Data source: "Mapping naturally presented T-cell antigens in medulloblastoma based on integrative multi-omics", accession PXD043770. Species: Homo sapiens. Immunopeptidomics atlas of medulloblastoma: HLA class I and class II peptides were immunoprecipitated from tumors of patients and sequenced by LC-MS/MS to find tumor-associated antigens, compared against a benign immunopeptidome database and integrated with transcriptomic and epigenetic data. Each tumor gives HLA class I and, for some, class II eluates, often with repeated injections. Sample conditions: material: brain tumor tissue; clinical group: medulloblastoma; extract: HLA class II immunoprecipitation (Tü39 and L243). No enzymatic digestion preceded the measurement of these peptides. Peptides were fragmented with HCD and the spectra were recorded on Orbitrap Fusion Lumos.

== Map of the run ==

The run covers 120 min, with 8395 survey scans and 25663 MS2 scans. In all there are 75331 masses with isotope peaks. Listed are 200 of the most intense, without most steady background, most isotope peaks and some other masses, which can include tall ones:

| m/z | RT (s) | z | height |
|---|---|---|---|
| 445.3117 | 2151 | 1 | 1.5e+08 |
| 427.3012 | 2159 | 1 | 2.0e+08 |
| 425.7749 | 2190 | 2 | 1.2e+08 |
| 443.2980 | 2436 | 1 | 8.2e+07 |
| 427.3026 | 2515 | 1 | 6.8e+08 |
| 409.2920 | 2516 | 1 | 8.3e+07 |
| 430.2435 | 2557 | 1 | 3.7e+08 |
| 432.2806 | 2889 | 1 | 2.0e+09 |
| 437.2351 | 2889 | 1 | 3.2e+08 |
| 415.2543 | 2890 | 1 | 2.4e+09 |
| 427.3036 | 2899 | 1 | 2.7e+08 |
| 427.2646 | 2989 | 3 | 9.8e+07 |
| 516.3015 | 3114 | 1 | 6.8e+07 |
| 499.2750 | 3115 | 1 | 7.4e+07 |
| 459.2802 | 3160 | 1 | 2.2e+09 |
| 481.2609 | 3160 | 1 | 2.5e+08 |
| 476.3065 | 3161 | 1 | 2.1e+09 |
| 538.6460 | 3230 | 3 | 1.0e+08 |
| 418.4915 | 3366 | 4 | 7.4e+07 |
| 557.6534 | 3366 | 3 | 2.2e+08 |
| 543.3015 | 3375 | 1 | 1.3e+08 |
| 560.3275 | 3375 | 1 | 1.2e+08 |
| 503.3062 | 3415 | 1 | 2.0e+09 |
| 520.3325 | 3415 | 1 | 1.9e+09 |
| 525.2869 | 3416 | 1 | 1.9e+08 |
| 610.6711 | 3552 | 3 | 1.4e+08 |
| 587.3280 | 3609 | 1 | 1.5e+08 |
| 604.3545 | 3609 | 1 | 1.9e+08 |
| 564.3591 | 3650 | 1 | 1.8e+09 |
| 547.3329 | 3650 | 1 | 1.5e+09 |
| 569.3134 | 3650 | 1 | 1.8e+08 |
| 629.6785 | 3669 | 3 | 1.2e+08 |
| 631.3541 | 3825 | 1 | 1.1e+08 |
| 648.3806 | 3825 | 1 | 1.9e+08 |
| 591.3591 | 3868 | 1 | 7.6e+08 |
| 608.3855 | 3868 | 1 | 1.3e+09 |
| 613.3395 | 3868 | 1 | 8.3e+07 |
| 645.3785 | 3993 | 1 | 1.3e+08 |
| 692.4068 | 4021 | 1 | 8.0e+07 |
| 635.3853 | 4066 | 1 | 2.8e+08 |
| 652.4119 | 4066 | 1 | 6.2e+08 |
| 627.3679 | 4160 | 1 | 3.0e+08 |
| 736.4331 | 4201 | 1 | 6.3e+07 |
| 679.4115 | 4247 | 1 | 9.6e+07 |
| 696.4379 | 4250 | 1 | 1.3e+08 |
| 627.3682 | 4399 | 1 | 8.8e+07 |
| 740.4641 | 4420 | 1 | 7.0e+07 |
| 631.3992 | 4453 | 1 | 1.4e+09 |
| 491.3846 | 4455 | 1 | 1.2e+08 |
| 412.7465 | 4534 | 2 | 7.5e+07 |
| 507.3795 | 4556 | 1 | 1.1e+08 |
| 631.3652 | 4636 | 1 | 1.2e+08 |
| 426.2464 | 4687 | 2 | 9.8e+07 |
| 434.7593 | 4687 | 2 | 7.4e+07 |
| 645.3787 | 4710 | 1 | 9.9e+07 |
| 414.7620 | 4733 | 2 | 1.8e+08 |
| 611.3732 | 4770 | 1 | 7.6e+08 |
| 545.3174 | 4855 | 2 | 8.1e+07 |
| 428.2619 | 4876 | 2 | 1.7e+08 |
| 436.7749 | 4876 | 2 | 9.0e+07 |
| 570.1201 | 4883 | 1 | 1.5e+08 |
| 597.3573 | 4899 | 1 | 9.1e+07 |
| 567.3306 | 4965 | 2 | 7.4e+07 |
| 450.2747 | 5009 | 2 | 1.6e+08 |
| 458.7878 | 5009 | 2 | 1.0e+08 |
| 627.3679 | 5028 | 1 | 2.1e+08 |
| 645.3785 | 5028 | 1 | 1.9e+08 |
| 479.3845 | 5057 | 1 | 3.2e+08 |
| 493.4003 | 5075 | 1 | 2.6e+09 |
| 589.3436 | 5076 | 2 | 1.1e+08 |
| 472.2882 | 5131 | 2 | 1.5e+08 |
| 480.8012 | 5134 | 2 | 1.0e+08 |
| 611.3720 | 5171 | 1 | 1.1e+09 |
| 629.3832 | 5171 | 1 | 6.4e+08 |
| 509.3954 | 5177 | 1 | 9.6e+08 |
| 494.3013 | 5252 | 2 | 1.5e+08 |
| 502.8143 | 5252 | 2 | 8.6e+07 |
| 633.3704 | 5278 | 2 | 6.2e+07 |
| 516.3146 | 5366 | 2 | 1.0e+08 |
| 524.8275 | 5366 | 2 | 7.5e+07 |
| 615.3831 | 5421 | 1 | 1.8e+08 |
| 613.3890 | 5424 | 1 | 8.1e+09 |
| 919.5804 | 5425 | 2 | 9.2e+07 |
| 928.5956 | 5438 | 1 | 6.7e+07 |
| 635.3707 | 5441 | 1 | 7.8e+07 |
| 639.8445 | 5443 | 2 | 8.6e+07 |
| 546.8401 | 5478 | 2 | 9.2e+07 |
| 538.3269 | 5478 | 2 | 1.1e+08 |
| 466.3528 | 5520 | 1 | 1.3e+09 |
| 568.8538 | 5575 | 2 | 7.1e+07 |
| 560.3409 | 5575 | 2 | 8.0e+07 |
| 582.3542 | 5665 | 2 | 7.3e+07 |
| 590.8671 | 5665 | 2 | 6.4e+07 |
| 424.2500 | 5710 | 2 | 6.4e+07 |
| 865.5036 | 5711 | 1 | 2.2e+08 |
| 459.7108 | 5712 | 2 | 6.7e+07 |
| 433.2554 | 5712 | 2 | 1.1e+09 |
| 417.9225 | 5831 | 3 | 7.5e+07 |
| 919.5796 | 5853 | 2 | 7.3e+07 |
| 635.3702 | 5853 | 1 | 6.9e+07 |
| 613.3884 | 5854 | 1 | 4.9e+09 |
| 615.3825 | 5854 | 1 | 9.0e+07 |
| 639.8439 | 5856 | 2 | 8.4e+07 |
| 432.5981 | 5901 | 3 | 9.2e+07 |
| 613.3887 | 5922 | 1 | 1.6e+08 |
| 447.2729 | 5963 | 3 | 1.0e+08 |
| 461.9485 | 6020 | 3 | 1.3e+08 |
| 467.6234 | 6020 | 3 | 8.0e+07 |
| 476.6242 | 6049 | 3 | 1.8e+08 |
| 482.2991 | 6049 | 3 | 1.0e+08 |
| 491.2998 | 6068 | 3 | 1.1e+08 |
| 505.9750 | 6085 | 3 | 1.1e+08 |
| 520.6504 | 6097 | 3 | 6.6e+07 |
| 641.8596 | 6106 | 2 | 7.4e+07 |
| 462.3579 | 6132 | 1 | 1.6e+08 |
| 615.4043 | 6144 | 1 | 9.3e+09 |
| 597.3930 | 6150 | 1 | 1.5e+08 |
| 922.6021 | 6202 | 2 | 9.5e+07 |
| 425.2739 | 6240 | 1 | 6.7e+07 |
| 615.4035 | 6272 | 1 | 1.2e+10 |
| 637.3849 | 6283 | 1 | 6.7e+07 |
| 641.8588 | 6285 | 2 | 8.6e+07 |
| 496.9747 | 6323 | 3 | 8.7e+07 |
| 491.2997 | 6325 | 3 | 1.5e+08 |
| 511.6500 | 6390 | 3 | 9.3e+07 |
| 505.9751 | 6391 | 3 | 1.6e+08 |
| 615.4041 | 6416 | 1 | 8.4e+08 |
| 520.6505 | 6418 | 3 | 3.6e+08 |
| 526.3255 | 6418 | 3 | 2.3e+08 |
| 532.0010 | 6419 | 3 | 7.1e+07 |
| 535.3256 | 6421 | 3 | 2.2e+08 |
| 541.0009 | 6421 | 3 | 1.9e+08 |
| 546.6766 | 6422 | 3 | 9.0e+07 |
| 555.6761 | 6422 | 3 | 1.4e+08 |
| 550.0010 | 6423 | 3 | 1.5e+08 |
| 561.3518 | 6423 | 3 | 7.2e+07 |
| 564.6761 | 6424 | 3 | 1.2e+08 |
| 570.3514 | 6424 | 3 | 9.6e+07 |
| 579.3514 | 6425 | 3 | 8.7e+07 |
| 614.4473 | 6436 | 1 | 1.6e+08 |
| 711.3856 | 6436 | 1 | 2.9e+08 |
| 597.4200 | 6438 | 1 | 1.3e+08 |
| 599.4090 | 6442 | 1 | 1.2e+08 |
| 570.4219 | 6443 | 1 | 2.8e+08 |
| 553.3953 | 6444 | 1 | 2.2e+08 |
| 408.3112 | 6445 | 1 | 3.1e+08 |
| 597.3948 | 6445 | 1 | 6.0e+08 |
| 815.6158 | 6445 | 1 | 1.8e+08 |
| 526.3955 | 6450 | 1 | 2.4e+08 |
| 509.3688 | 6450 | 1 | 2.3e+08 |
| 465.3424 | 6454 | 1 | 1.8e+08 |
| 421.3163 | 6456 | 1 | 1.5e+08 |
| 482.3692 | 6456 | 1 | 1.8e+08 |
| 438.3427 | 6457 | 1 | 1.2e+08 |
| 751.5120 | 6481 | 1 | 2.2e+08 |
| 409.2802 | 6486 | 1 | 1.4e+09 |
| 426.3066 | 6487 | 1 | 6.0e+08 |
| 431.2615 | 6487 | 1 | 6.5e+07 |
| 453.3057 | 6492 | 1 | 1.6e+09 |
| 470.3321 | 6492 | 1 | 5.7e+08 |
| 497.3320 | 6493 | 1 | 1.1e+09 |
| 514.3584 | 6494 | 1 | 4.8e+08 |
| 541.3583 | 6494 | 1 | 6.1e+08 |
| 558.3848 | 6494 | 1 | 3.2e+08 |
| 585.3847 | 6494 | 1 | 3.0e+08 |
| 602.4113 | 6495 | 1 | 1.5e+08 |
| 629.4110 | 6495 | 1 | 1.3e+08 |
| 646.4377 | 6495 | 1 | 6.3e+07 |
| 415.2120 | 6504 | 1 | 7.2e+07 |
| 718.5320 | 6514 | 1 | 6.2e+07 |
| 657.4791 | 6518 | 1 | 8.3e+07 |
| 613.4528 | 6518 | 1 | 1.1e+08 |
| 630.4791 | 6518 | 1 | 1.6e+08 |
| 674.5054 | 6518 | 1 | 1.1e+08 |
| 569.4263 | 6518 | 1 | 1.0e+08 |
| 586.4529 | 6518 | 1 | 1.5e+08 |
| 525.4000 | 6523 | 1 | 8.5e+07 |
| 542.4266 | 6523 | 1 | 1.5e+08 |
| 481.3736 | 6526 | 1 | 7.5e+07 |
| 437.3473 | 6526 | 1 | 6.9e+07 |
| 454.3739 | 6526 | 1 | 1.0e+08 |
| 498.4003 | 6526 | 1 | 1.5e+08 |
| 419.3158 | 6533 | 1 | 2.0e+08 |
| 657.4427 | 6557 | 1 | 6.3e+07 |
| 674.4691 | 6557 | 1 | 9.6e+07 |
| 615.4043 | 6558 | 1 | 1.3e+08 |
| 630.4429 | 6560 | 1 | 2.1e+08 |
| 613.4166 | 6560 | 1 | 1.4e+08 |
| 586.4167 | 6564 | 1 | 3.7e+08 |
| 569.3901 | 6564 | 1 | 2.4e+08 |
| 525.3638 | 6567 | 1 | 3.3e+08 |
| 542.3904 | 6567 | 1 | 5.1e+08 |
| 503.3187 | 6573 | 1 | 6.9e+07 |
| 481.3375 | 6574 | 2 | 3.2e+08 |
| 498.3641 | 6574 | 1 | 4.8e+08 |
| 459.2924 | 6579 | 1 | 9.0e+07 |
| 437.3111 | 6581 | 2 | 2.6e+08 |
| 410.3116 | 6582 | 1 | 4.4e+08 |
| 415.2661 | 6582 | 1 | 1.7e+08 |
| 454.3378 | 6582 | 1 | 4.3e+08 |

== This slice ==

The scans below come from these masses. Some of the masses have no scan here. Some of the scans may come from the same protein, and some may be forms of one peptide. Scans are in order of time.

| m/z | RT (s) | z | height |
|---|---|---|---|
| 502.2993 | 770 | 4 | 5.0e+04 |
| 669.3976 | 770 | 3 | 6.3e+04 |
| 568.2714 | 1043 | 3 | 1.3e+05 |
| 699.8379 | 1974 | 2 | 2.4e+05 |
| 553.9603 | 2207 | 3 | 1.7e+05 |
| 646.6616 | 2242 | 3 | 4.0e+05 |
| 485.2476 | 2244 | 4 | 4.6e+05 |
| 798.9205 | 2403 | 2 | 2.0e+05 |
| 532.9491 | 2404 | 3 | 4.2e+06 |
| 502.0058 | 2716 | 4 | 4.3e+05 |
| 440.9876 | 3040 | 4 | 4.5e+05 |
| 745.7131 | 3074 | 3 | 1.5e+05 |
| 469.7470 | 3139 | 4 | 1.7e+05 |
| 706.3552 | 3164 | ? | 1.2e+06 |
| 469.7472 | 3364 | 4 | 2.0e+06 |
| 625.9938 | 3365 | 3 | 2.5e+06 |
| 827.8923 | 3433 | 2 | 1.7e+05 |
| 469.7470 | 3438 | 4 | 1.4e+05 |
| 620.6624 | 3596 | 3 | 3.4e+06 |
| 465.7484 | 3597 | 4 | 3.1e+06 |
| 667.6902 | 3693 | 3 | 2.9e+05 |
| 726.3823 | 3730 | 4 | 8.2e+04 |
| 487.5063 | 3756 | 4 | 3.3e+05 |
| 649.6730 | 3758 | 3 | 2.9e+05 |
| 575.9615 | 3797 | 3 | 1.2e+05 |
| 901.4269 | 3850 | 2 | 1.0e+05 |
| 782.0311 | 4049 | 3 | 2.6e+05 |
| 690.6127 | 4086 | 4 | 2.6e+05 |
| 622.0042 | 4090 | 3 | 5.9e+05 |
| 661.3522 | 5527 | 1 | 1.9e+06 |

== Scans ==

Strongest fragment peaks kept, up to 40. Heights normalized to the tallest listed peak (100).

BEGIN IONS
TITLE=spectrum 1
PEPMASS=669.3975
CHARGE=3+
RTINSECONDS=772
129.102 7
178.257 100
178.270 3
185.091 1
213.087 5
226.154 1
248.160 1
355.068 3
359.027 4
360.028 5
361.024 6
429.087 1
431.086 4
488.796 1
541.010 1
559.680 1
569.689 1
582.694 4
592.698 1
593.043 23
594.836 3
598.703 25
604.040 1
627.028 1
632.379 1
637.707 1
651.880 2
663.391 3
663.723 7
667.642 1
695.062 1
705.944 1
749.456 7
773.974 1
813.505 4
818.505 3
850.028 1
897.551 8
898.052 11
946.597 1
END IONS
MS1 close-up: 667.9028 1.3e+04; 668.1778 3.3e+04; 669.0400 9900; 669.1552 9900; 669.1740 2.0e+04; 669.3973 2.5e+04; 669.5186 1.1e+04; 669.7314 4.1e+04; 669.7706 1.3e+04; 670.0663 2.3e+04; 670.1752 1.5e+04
Candidate peptides:
1) PDPAKSAPAPKKGSKKAVTK (90%)
Fragment annotation: 248.160 [y2], 818.505 [y8], 946.597 [y9], 705.944 [y14++], 749.456 [y15++], 813.505 [y16++], 897.551 [y18++], 598.703 [y18+++], 213.087 [b2], 594.836 [b12++], 129.102 [y1-H2O], 185.091 [a2], 663.391 [precursor-H2O+++], 663.723 [precursor-NH3+++], 898.052 [y18++ M+1]

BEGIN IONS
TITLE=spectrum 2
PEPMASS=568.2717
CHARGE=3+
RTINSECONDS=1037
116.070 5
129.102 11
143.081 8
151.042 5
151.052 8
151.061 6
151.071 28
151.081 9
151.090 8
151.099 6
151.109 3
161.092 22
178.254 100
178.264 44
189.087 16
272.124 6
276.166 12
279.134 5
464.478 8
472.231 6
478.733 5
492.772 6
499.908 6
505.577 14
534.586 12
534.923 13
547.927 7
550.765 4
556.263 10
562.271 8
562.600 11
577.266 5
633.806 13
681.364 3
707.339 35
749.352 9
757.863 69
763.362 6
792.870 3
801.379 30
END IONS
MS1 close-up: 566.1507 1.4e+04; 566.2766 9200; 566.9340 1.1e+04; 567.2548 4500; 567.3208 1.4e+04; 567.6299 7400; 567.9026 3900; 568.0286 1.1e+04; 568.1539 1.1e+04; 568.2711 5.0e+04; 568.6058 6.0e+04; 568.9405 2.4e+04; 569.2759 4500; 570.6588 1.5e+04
Candidate peptides: no peptide assigned

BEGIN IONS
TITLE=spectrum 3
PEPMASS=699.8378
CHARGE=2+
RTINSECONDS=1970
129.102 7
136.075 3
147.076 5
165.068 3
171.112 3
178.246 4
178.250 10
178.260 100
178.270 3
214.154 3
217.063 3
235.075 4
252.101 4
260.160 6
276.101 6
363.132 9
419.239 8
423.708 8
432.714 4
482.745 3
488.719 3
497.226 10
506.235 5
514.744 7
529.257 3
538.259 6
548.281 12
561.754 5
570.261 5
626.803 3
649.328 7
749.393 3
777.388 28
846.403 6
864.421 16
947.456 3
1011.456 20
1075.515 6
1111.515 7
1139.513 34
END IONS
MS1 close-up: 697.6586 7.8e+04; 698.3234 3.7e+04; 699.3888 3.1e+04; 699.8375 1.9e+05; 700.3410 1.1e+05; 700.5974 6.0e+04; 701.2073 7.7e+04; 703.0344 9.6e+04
Candidate peptides:
1) RYVETQSM(ox)QIGA (99%)
Fragment annotation: 147.076 [y2], 260.160 [y3], 419.239 [b3], 548.281 [b4], 649.328 [b5], 777.388 [b6], 864.421 [b7], 432.714 [b7++], 1011.456 [b8], 506.235 [b8++], 1139.513 [b9], 570.261 [b9++], 626.803 [b10++], 846.403 [b7-H2O], 423.708 [b7-H2O++], 947.456 [b8-CH4SO], 497.226 [b8-H2O++], 1075.515 [b9-CH4SO], 749.393 [a6], 1111.515 [a9], 171.112 [int(IG)], 217.063 [int(SM(ox)-H2O)], 235.075 [int(SM(ox))], 276.101 [int(M(ox)Q)], 363.132 [int(QSM(ox))], 136.075 [Imm-Y]

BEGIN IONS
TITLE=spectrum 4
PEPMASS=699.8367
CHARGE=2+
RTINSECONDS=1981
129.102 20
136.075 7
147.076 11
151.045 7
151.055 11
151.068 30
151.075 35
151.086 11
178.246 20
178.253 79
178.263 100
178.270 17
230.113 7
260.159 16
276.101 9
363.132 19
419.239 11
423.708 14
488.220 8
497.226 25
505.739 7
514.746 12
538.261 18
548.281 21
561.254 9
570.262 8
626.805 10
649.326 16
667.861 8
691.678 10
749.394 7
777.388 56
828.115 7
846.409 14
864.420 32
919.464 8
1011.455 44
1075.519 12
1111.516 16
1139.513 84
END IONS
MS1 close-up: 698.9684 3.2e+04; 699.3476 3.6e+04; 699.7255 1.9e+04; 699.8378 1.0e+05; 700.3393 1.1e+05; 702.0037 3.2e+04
Same precursor as scan 3 and at about the same time. Recurring here: scan 3's b6, b7, b8, b9, b9++, b10++, y2 and y3.
Candidate peptides:
1) RYVETQSM(ox)QIGA (99%)
Fragment annotation: 147.076 [y2], 260.159 [y3], 419.239 [b3], 548.281 [b4], 649.326 [b5], 777.388 [b6], 864.420 [b7], 1011.455 [b8], 1139.513 [b9], 570.262 [b9++], 626.805 [b10++], 846.409 [b7-H2O], 423.708 [b7-H2O++], 497.226 [b8-H2O++], 1075.519 [b9-CH4SO], 561.254 [b9-H2O++], 749.394 [a6], 1111.516 [a9], 230.113 [int(TQ)], 276.101 [int(M(ox)Q)], 363.132 [int(QSM(ox))], 136.075 [Imm-Y]

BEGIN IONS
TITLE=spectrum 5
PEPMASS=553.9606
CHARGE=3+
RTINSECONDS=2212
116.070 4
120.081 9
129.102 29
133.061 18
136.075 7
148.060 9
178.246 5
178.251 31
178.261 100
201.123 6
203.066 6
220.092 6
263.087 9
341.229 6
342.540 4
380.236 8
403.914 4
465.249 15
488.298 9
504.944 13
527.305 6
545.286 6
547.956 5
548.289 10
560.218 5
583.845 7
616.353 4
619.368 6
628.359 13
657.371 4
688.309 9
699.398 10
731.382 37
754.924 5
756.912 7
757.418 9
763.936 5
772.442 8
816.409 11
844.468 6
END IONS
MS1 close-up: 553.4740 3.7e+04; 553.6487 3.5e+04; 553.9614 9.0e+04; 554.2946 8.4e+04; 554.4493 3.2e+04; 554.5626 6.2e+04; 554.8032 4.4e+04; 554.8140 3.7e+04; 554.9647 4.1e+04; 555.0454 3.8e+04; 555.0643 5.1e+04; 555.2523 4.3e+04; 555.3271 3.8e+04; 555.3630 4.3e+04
Candidate peptides:
1) RALFQDIKKPAEDE (99%)
Fragment annotation: 148.060 [y1], 263.087 [y2], 560.218 [y5], 688.309 [y6], 816.409 [y7], 465.249 [y8++], 341.229 [b3], 488.298 [b4], 616.353 [b5], 731.382 [b6], 844.468 [b7], 699.398 [b12++], 756.912 [b13++], 547.956 [precursor-H2O+++], 548.289 [precursor-NH3+++], 120.081 [Imm-F], 757.418 [b13++ M+1]

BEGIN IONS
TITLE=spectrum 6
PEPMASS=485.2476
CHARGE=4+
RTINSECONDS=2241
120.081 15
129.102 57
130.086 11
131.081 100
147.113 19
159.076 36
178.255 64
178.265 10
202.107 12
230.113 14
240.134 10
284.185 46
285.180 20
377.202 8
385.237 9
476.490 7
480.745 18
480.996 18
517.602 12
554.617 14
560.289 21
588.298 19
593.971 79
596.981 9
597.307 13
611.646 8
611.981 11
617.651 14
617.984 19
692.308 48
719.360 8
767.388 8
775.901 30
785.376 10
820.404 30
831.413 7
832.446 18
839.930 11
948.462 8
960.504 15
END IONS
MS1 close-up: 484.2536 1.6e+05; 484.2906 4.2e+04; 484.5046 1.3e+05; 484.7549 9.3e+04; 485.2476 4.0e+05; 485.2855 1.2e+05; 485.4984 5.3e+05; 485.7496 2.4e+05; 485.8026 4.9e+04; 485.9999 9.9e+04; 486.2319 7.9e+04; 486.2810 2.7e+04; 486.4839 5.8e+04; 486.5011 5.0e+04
Candidate peptides:
1) SATQFRWIQKGEETEK (99%)
Fragment annotation: 147.113 [y1], 377.202 [y3], 692.308 [y6], 820.404 [y7], 948.462 [y8], 775.901 [y12++], 517.602 [y12+++], 839.930 [y13++], 560.289 [y13+++], 593.971 [y14+++], 617.651 [y15+++], 159.076 [b2], 129.102 [y1-H2O], 130.086 [y1-NH3], 767.388 [y12-NH3++], 831.413 [y13-NH3++], 131.081 [a2], 480.745 [precursor-H2O++++], 480.996 [precursor-NH3++++], 230.113 [int(TQ)], 120.081 [Imm-F], 617.984 [y15+++ M+1]

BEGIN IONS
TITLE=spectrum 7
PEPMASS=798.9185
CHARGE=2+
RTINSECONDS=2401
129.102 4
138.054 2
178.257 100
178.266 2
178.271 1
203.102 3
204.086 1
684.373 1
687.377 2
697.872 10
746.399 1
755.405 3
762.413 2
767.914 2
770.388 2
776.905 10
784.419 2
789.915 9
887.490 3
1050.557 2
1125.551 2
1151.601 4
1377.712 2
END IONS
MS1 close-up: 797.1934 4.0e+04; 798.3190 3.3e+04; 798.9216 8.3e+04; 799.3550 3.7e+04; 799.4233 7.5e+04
Candidate peptides:
1) TSTRTYSLGSALRPS (99%)
Fragment annotation: 203.102 [y2], 687.377 [y7], 887.490 [y9], 1050.557 [y10], 1151.601 [y11], 1125.551 [b11], 697.872 [b13++], 746.399 [b14++], 1377.712 [b13-NH3], 789.915 [precursor-H2O++]

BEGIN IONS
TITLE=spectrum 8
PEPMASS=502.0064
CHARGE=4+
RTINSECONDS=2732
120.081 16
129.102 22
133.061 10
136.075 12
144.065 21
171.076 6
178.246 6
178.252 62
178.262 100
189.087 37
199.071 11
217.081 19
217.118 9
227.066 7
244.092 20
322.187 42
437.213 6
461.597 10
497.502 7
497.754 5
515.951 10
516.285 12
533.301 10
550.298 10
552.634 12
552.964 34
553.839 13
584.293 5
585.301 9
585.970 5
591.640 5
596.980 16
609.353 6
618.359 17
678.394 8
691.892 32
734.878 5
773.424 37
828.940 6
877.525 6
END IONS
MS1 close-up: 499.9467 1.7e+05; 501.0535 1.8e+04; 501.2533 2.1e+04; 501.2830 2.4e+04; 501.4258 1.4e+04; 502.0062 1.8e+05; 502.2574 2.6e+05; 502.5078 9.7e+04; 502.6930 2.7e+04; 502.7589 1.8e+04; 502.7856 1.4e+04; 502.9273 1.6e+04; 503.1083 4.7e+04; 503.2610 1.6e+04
Candidate peptides:
1) DTDQYFETKAKKLDFR (99%)
Fragment annotation: 322.187 [y2], 437.213 [y3], 550.298 [y4], 678.394 [y5], 877.525 [y7], 553.839 [y9++], 618.359 [y10++], 691.892 [y11++], 461.597 [y11+++], 773.424 [y12++], 515.951 [y12+++], 596.980 [y14+++], 217.081 [b2], 609.353 [y10-H2O++], 828.940 [y13-NH3++], 199.071 [b2-H2O], 189.087 [a2], 497.502 [precursor-H2O++++], 497.754 [precursor-NH3++++], 244.092 [int(DQ)], 120.081 [Imm-F], 136.075 [Imm-Y], 516.285 [y12+++ M+1]

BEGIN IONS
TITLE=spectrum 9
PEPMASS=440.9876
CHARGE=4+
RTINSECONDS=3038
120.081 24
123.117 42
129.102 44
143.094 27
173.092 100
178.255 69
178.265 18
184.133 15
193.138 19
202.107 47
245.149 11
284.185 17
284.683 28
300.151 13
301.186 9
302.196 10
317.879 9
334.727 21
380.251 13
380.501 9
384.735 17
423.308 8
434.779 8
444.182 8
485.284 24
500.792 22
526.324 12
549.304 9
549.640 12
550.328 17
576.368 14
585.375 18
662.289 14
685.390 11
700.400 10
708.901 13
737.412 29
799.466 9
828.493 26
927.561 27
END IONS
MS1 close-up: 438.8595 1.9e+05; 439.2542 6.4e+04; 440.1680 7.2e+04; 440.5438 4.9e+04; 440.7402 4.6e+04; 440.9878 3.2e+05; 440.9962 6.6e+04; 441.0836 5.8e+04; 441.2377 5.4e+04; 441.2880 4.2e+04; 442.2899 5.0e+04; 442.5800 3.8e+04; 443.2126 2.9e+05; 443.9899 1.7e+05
Candidate peptides:
1) DGDRFAVTRDLTLKPG (90%)
Fragment annotation: 173.092 [y2], 301.186 [y3], 500.792 [y9++], 550.328 [y10++], 549.304 [y15+++], 444.182 [b4], 662.289 [b6], 120.081 [Imm-F], 549.640 [y15+++ M+1]

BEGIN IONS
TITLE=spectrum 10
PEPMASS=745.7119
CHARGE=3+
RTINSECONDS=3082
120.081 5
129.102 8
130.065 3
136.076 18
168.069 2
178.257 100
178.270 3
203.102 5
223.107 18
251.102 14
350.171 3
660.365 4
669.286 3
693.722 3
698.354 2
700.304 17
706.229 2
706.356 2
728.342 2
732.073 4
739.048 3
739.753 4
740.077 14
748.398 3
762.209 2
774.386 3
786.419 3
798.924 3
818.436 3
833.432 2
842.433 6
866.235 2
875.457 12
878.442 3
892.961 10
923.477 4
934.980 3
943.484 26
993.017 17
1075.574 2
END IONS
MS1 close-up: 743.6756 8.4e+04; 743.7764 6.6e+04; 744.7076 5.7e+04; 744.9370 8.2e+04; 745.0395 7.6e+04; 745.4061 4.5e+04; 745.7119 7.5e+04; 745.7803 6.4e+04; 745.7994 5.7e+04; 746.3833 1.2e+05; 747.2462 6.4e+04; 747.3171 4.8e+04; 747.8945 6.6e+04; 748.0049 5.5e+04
Candidate peptides:
1) SYVTTSTRTYSLGSALRPSTS (99%)
Fragment annotation: 660.365 [y6], 818.436 [y8], 875.457 [y9], 1075.574 [y11], 748.398 [y14++], 798.924 [y15++], 842.433 [y16++], 892.961 [y17++], 943.484 [y18++], 993.017 [y19++], 251.102 [b2], 350.171 [b3], 833.432 [y16-H2O++], 878.442 [b8-H2O], 223.107 [a2], 203.102 [int(TT)], 136.076 [Imm-Y]

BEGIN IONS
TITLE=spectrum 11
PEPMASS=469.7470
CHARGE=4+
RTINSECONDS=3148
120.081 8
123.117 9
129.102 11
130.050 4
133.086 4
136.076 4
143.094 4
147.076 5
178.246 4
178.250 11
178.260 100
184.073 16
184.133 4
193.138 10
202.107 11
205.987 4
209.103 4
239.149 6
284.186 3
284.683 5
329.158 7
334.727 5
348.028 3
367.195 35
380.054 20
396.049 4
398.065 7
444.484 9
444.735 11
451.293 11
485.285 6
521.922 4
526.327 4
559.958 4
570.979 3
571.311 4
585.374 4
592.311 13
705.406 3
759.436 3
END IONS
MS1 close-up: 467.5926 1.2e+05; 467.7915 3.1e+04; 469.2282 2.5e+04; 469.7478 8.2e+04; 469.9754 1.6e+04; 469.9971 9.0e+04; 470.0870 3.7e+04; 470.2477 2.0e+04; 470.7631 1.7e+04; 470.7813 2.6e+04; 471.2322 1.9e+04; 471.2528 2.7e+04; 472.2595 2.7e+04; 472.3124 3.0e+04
Candidate peptides:
1) TPDAMKAAM(ox)ALEKKLNQ (55%)
2) TPDAM(ox)KAAMALEKKLNQ (35%)
Localization is not certain.
Fragment annotation (best match): 147.076 [y1], 759.436 [y6], 559.958 [y15+++], 592.311 [y16+++], 444.484 [y16++++], 130.050 [y1-NH3], 444.735 [y16++++ M+1]

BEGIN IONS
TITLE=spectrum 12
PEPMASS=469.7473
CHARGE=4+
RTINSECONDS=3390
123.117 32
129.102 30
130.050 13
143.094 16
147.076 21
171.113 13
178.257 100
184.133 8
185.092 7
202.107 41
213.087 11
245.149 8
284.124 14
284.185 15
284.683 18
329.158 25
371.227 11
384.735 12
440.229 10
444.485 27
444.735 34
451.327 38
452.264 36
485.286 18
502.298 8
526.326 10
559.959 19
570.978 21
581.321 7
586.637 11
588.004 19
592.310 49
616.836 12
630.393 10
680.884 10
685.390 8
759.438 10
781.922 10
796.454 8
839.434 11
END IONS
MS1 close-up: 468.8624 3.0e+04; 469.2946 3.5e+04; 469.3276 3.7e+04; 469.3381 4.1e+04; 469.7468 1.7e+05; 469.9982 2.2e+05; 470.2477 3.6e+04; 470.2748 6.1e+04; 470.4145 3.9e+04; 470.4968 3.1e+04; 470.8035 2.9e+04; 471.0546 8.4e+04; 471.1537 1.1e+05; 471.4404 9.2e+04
Candidate peptides:
1) TPDAMKAAM(ox)ALEKKLNQ (99%)
Fragment annotation: 147.076 [y1], 502.298 [y4], 630.393 [y5], 759.438 [y6], 581.321 [y10++], 616.836 [y11++], 680.884 [y12++], 781.922 [y14++], 839.434 [y15++], 559.959 [y15+++], 592.310 [y16+++], 444.485 [y16++++], 130.050 [y1-NH3], 171.113 [a2], 284.124 [int(PDA)], 371.227 [int(LEK)], 444.735 [y16++++ M+1]

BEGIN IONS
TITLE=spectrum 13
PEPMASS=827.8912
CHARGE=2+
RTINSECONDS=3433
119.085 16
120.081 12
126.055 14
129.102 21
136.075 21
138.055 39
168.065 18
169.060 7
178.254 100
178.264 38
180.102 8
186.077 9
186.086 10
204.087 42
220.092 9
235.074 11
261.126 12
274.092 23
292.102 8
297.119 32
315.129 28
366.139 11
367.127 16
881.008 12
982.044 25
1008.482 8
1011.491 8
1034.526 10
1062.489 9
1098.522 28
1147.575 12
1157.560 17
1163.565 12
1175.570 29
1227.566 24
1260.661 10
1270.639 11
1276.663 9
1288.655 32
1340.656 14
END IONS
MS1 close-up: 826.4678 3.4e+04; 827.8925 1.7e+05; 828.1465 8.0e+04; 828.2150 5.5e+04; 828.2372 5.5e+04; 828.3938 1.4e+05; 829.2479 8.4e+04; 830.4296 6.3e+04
Candidate peptides:
1) EGQLESDRFLLM(ox)SGG (99%)
Fragment annotation: 220.092 [y3], 367.127 [y4], 1011.491 [y9], 1098.522 [y10], 1227.566 [y11], 1340.656 [y12], 315.129 [b3], 1062.489 [b9], 1175.570 [b10], 1288.655 [b11], 1034.526 [y10-CH4SO], 1163.565 [y11-CH4SO], 169.060 [b2-H2O], 297.119 [b3-H2O], 1157.560 [b10-H2O], 1270.639 [b11-H2O], 1147.575 [a10], 1260.661 [a11], 120.081 [Imm-F]

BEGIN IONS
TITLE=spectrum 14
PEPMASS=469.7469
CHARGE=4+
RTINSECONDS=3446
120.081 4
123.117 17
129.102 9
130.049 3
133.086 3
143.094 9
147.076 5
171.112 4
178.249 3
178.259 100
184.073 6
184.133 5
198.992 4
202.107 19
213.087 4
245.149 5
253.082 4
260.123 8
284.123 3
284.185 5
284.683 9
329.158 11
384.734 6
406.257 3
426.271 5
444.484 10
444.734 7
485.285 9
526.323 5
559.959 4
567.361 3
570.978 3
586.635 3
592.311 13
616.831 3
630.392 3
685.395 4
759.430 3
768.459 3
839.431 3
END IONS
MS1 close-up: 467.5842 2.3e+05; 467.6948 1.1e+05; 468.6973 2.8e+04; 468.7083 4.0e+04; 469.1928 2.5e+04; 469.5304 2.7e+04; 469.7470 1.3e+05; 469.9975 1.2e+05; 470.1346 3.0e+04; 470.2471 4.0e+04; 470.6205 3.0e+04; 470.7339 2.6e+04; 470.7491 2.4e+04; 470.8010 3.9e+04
The same precursor as scan 12. Shared peaks include that scan's y1, y5, y6, y11++, y15++, y15+++, y16+++ and y16++++.
Candidate peptides:
1) TPDAMKAAM(ox)ALEKKLNQ (80%)
2) TPDAM(ox)KAAMALEKKLNQ (10%)
Localization is not certain.
Fragment annotation (best match): 147.076 [y1], 630.392 [y5], 759.430 [y6], 616.831 [y11++], 839.431 [y15++], 559.959 [y15+++], 592.311 [y16+++], 444.484 [y16++++], 130.049 [y1-NH3], 171.112 [a2], 444.734 [y16++++ M+1]

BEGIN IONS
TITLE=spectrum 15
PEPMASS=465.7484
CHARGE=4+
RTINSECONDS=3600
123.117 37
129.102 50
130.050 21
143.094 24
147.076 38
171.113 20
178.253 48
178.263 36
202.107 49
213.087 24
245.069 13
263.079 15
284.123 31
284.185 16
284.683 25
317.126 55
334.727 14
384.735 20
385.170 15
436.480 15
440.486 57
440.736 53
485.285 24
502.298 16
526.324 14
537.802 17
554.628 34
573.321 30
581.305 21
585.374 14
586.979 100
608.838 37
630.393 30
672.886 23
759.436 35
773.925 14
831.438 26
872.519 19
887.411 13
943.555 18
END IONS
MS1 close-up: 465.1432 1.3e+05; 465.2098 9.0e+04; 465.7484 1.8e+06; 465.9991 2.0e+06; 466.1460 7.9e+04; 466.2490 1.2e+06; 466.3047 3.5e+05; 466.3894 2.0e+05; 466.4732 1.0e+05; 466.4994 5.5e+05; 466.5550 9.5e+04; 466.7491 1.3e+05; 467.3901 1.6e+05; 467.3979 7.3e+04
Compared with scan 12, this peptide measures about 16.00 Da lighter. Recurring here: scan 12's y1, y4, y5 and y6. Moved by the same mass, divided by the ion's charge: that scan's y10++ to 573.321, y11++ to 608.838, y12++ to 672.886, y14++ to 773.925, y15++ to 831.438.
Candidate peptides:
1) TPDAMKAAMALEKKLNQ (99%)
Fragment annotation: 147.076 [y1], 502.298 [y4], 630.393 [y5], 759.436 [y6], 872.519 [y7], 943.555 [y8], 537.802 [y9++], 573.321 [y10++], 608.838 [y11++], 672.886 [y12++], 773.925 [y14++], 831.438 [y15++], 554.628 [y15+++], 586.979 [y16+++], 440.486 [y16++++], 385.170 [b4], 130.050 [y1-NH3], 171.113 [a2], 213.087 [int(PD)], 284.123 [int(PDA)], 440.736 [y16++++ M+1]

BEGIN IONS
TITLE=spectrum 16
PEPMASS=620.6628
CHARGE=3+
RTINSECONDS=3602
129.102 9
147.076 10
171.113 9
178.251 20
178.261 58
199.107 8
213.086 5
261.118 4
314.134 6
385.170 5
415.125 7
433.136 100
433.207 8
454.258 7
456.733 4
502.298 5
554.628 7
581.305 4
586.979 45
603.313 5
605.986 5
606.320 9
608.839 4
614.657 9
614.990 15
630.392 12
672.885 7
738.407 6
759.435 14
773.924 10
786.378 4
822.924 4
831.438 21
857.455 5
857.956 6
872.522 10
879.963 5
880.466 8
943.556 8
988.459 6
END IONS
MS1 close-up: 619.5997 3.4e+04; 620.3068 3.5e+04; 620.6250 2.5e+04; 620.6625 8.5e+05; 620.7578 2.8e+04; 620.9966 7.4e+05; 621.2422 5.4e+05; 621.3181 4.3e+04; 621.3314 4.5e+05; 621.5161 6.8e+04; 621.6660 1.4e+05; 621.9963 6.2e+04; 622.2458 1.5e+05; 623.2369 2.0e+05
Same neutral mass as scan 15, at another charge and at about the same time. Shared peaks include scan 15's y7, y8, y11++, y12++, y14++, y15++, y15+++ and y16+++.
Candidate peptides:
1) TPDAMKAAMALEKKLNQ (99%)
Fragment annotation: 147.076 [y1], 261.118 [y2], 502.298 [y4], 630.392 [y5], 759.435 [y6], 872.522 [y7], 943.556 [y8], 608.839 [y11++], 672.885 [y12++], 738.407 [y13++], 773.924 [y14++], 831.438 [y15++], 554.628 [y15+++], 879.963 [y16++], 586.979 [y16+++], 199.107 [b2], 314.134 [b3], 385.170 [b4], 786.378 [b8], 988.459 [b10], 857.455 [b16++], 822.924 [y15-NH3++], 171.113 [a2], 614.657 [precursor-H2O+++], 614.990 [precursor-NH3+++], 857.956 [b16++ M+1], 880.466 [y16++ M+1]

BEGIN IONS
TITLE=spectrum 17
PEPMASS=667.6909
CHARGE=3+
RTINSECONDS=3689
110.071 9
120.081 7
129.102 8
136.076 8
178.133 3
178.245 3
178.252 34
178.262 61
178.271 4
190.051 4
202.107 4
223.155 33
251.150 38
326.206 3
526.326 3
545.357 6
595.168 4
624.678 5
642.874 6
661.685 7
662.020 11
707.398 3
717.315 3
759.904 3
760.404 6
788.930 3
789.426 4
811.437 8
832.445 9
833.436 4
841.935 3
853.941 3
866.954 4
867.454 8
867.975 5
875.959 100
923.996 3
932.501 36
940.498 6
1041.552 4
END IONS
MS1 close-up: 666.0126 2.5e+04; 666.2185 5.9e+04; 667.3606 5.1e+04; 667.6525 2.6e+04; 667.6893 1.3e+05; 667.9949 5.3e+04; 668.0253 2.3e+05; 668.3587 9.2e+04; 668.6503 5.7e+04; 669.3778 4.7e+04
Candidate peptides:
1) HLSSYEIITPWRLTRE (90%)
Fragment annotation: 642.874 [y10++], 707.398 [y11++], 788.930 [y12++], 832.445 [y13++], 875.959 [y14++], 932.501 [y15++], 251.150 [b2], 717.315 [b6], 940.498 [y7-NH3], 1041.552 [y8-NH3], 866.954 [y14-H2O++], 867.454 [y14-NH3++], 923.996 [y15-NH3++], 223.155 [a2], 661.685 [precursor-H2O+++], 662.020 [precursor-NH3+++], 110.071 [Imm-H], 136.076 [Imm-Y], 789.426 [y12++ M+1]

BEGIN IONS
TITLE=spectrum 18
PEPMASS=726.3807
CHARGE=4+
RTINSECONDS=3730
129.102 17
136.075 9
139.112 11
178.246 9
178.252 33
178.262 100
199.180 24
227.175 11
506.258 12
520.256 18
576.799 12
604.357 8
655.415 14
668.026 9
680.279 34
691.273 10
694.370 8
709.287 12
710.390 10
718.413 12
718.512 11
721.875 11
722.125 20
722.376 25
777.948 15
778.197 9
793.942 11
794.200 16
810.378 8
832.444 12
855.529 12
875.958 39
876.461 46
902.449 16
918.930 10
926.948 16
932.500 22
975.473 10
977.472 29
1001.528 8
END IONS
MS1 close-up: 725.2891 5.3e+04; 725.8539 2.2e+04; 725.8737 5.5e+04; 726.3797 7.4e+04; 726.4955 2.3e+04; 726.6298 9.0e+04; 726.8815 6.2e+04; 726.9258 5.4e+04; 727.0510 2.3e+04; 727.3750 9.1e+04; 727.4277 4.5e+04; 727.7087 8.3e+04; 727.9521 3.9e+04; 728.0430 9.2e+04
Compared with scan 17, this peptide measures about 901.44 Da heavier. The peaks in common include that scan's y13++, y14++ and y15++.
Candidate peptides:
1) RPGFQQTSHLSSYEIITPWRLTRE (60%)
Fragment annotation: 832.444 [y13++], 875.958 [y14++], 932.500 [y15++], 902.449 [b8], 520.256 [b9++], 576.799 [b10++], 721.875 [precursor-H2O++++], 722.125 [precursor-NH3++++], 136.075 [Imm-Y], 722.376 [precursor-NH3++++ M+1], 876.461 [y14++ M+1]

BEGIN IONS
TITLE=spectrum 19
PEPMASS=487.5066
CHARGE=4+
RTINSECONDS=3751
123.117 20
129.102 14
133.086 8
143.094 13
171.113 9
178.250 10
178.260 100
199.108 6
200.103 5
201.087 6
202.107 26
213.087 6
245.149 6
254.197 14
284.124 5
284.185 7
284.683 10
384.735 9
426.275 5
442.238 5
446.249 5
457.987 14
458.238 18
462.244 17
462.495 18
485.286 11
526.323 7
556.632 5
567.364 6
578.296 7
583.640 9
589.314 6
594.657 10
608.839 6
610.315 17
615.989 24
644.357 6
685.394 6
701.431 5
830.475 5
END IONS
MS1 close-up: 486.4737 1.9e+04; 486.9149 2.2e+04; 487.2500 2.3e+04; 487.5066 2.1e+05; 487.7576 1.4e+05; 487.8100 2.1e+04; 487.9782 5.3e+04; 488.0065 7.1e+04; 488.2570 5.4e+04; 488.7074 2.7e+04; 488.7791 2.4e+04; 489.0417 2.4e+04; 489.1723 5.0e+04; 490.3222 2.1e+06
Compared with scan 12, the neutral mass is about 71.04 Da heavier. Moved by the same mass, divided by the ion's charge: that scan's y5 to 701.431 (y6 here), y6 to 830.475 (y7 here), y15+++ to 583.640 (y16+++ here), y16+++ to 615.989 (y17+++ here), y16++++ to 462.244 (y17++++ here).
Candidate peptides:
1) TPDAM(ox)KAAMALEKKLNQA (85%)
Fragment annotation: 701.431 [y6], 830.475 [y7], 608.839 [y11++], 644.357 [y12++], 583.640 [y16+++], 615.989 [y17+++], 462.244 [y17++++], 199.108 [b2], 200.103 [y2-H2O], 201.087 [y2-NH3], 171.113 [a2], 462.495 [y17++++ M+1]

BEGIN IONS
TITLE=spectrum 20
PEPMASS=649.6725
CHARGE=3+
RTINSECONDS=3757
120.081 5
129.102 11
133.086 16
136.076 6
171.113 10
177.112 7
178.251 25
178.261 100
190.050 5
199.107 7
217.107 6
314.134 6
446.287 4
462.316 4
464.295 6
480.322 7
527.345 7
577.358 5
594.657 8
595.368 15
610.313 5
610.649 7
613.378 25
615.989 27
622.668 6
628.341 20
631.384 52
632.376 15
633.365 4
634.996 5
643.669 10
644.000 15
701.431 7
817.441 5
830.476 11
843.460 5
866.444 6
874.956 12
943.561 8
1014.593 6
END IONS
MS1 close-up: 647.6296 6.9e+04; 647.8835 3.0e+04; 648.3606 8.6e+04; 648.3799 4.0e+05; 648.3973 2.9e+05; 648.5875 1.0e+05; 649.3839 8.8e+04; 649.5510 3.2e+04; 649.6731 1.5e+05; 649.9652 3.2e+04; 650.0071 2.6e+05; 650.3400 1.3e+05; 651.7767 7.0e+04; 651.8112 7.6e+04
The same neutral mass as scan 19, in a different charge state and at about the same time. A modification may sit on another residue here, which would move the fragments between the two sites. Recurring here: that scan's b2, y6, y7 and y17+++.
Candidate peptides:
1) TPDAMKAAM(ox)ALEKKLNQA (55%)
2) TPDAM(ox)KAAMALEKKLNQA (35%)
Localization is not certain.
Fragment annotation (best match): 701.431 [y6], 830.476 [y7], 943.561 [y8], 1014.593 [y9], 817.441 [y15++], 874.956 [y16++], 615.989 [y17+++], 199.107 [b2], 314.134 [b3], 866.444 [y16-NH3++], 171.113 [a2], 628.341 [precursor-CH4SO+++], 643.669 [precursor-H2O+++], 644.000 [precursor-NH3+++]

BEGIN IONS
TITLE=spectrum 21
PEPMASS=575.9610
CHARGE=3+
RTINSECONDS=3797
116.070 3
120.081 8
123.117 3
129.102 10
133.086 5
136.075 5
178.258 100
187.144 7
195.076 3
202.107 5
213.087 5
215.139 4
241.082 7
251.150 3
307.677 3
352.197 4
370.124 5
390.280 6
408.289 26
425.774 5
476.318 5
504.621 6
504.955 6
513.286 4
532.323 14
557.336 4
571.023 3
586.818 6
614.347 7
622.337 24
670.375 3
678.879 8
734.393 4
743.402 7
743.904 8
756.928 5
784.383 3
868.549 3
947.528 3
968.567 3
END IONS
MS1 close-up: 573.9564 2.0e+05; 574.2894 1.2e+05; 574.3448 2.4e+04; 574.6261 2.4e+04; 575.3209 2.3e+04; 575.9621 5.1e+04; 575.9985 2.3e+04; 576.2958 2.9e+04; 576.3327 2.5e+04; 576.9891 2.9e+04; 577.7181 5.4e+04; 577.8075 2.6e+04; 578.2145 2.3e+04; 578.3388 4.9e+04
Candidate peptides:
1) (pyro)-QEEIAFLKKLHEEE (90%)
Fragment annotation: 784.383 [y6], 513.286 [y8++], 586.818 [y9++], 622.337 [y10++], 678.879 [y11++], 743.402 [y12++], 241.082 [b2], 370.124 [b3], 734.393 [y12-H2O++], 213.087 [a2], 120.081 [Imm-F], 743.904 [y12++ M+1]

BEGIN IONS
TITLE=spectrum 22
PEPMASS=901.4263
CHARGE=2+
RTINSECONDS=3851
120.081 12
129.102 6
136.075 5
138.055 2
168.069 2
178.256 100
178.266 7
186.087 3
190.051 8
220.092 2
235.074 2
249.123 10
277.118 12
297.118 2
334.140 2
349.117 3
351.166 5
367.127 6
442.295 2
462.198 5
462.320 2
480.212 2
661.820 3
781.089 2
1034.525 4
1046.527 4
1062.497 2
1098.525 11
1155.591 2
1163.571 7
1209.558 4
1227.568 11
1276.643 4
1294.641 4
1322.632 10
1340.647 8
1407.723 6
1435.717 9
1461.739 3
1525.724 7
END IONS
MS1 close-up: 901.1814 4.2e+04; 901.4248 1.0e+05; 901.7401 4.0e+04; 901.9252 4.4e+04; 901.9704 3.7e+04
Compared with scan 13, this peptide measures about 147.07 Da heavier. The peaks in common include that scan's y3, y4, y10, y11 and y12. Moved by the same mass: scan 13's b3 to 462.198 (b4 here), b9 to 1209.558 (b10 here), b10 to 1322.632 (b11 here), b11 to 1435.717 (b12 here).
Candidate peptides:
1) FEGQLESDRFLLM(ox)SGG (99%)
Fragment annotation: 220.092 [y3], 367.127 [y4], 480.212 [y5], 1098.525 [y10], 1227.568 [y11], 1340.647 [y12], 1525.724 [y14], 277.118 [b2], 334.140 [b3], 462.198 [b4], 1209.558 [b10], 1322.632 [b11], 661.820 [b11++], 1435.717 [b12], 349.117 [y4-H2O], 1034.525 [y10-CH4SO], 1163.571 [y11-CH4SO], 1276.643 [y12-CH4SO], 1461.739 [y14-CH4SO], 249.123 [a2], 1294.641 [a11], 1407.723 [a12], 120.081 [Imm-F]

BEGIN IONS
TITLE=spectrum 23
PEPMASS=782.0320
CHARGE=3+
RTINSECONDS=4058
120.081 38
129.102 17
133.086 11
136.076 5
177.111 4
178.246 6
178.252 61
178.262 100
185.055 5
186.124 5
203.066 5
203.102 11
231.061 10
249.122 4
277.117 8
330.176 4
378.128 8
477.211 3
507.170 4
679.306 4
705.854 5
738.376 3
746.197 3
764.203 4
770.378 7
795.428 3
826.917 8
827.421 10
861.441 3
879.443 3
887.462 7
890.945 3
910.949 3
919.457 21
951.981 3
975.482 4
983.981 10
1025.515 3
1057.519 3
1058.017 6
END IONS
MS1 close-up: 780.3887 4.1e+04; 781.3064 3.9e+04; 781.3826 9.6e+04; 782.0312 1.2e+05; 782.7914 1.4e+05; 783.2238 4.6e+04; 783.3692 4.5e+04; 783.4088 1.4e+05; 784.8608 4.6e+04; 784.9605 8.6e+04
Candidate peptides:
1) DDFEGQLESDRFLLM(ox)SGGKPS (90%)
Fragment annotation: 203.102 [y2], 679.306 [y7], 705.854 [y13++], 770.378 [y14++], 826.917 [y15++], 890.945 [y16++], 919.457 [y17++], 983.981 [y18++], 1057.519 [y19++], 231.061 [b2], 378.128 [b3], 507.170 [b4], 887.462 [y9-H2O], 738.376 [y14-CH4SO++], 910.949 [y17-NH3++], 951.981 [y18-CH4SO++], 1025.515 [y19-CH4SO++], 203.066 [a2], 330.176 [int(SGGK)], 120.081 [Imm-F], 827.421 [y15++ M+1], 1058.017 [y19++ M+1]

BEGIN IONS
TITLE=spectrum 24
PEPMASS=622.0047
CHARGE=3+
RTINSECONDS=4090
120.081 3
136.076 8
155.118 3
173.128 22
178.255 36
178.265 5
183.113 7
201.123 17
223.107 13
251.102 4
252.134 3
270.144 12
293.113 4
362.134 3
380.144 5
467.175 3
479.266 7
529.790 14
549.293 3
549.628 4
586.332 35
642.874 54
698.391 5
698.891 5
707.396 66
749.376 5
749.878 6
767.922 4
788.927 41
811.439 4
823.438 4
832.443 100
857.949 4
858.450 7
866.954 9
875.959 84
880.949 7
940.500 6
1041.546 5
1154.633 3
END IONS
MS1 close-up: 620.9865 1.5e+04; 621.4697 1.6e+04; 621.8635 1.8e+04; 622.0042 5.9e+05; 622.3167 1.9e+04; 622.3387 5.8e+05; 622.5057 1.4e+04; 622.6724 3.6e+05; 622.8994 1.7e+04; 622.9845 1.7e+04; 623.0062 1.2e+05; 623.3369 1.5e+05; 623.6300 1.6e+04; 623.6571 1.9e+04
Compared with scan 17, this peptide measures about 137.06 Da lighter. Recurring here: scan 17's y10++, y11++, y12++, y13++ and y14++.
Candidate peptides:
1) LSSYEIITPWRLTRE (99%)
Fragment annotation: 479.266 [y7++], 529.790 [y8++], 586.332 [y9++], 642.874 [y10++], 707.396 [y11++], 788.927 [y12++], 832.443 [y13++], 875.959 [y14++], 201.123 [b2], 940.500 [y7-NH3], 1041.546 [y8-NH3], 1154.633 [y9-NH3], 698.391 [y11-H2O++], 823.438 [y13-H2O++], 866.954 [y14-H2O++], 183.113 [b2-H2O], 270.144 [b3-H2O], 173.128 [a2], 223.107 [int(SY-CO)], 251.102 [int(SY)], 293.113 [int(YE)], 362.134 [int(SYE-H2O)], 380.144 [int(SYE)], 467.175 [int(SSYE)], 136.076 [Imm-Y], 698.891 [y11-H2O++ M+1]

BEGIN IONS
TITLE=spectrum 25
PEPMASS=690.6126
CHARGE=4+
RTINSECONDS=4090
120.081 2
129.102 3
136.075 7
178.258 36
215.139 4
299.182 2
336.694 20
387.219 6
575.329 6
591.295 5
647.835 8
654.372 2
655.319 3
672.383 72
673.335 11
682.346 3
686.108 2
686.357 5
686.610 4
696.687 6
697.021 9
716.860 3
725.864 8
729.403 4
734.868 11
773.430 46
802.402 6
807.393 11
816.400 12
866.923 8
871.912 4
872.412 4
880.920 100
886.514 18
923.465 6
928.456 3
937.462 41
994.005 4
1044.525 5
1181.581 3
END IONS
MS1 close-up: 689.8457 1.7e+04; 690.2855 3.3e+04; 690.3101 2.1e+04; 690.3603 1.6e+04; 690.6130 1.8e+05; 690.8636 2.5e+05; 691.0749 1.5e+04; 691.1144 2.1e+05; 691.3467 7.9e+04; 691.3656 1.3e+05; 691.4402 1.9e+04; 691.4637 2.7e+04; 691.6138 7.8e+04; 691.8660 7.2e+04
Candidate peptides:
1) AARPGFQQTSHLSSYEIITPWRLT (90%)
Fragment annotation: 575.329 [y4], 672.383 [y5], 336.694 [y5++], 773.430 [y6], 387.219 [y6++], 886.514 [y7], 299.182 [b3], 1044.525 [b10], 1181.581 [b11], 591.295 [b11++], 647.835 [b12++], 734.868 [b14++], 816.400 [b15++], 880.920 [b16++], 937.462 [b17++], 994.005 [b18++], 696.687 [b19+++], 215.139 [y2-H2O], 654.372 [y5-H2O], 682.346 [b13-H2O++], 725.864 [b14-H2O++], 807.393 [b15-H2O++], 871.912 [b16-H2O++], 872.412 [b16-NH3++], 928.456 [b17-H2O++], 686.108 [precursor-H2O++++], 686.357 [precursor-NH3++++], 120.081 [Imm-F], 136.075 [Imm-Y], 686.610 [precursor-NH3++++ M+1], 697.021 [b19+++ M+1]

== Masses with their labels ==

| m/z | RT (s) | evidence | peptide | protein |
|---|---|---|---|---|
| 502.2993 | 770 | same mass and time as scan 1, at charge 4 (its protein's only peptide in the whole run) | PDPAKSAPAPKKGSKKAVTK | H2BC9 (or a close relative) (rests on one peptide) |
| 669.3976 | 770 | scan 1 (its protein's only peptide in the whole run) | PDPAKSAPAPKKGSKKAVTK | H2BC9 (or a close relative) (rests on one peptide) |
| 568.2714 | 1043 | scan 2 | unknown | - |
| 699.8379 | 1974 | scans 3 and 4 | RYVETQSM(ox)QIGA | RELN |
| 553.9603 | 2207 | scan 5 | RALFQDIKKPAEDE | FTL |
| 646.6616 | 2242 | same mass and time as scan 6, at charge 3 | SATQFRWIQKGEETEK | RELN |
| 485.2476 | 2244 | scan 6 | SATQFRWIQKGEETEK | RELN |
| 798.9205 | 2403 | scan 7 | TSTRTYSLGSALRPS | VIM |
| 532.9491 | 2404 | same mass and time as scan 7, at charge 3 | TSTRTYSLGSALRPS | VIM |
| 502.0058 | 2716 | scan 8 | DTDQYFETKAKKLDFR | CRYBG3 |
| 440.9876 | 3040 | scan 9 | DGDRFAVTRDLTLKPG | RELN |
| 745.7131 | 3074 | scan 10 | SYVTTSTRTYSLGSALRPSTS | VIM |
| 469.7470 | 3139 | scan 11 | TPDAMKAAM(ox)ALEKKLNQ (site uncertain) | FTL |
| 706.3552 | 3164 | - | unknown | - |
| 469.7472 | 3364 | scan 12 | TPDAMKAAM(ox)ALEKKLNQ | FTL |
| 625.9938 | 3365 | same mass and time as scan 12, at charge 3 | TPDAMKAAM(ox)ALEKKLNQ | FTL |
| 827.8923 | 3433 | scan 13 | EGQLESDRFLLM(ox)SGG | RELN |
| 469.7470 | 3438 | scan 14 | TPDAMKAAM(ox)ALEKKLNQ (site uncertain) | FTL |
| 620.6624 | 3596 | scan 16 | TPDAMKAAMALEKKLNQ | FTL |
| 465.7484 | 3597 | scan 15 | TPDAMKAAMALEKKLNQ | FTL |
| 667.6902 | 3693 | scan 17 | HLSSYEIITPWRLTRE | ADAM9 |
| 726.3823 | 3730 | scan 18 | RPGFQQTSHLSSYEIITPWRLTRE (uncertain) | ADAM9, if the peptide is right |
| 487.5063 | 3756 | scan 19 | TPDAM(ox)KAAMALEKKLNQA | FTL |
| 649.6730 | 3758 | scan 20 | TPDAMKAAM(ox)ALEKKLNQA (site uncertain) | FTL |
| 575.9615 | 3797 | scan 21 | (pyro)-QEEIAFLKKLHEEE | VIM |
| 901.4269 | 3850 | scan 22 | FEGQLESDRFLLM(ox)SGG | RELN |
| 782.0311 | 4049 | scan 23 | DDFEGQLESDRFLLM(ox)SGGKPS | RELN |
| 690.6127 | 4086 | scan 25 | AARPGFQQTSHLSSYEIITPWRLT | ADAM9 |
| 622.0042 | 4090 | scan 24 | LSSYEIITPWRLTRE | ADAM9 |
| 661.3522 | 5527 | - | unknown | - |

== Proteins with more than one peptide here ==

- Scans 3, 4, 6, 9, 13, 22 and 23: 6 peptides of Reelin (RELN, P78509). These scans cover residues 913-924, 1283-1298, 2171-2191 and 3202-3217 of its 3460 residues.
- Scans 5, 11, 12, 14, 15, 16, 19 and 20: 3 peptides of Ferritin light chain (FTL, P02792). These scans cover residues 76-89 and 93-110 of its 175 residues.
- Scans 7, 10 and 21: 3 peptides of Vimentin (VIM, P08670). These scans cover residues 29-49 and 228-241 of its 466 residues.
- Scans 17, 24 and 25: 3 peptides of Disintegrin and metalloproteinase domain-containing protein 9 (ADAM9, Q13443). These scans cover residues 29-54 of its 819 residues. Scan 18 may belong here too.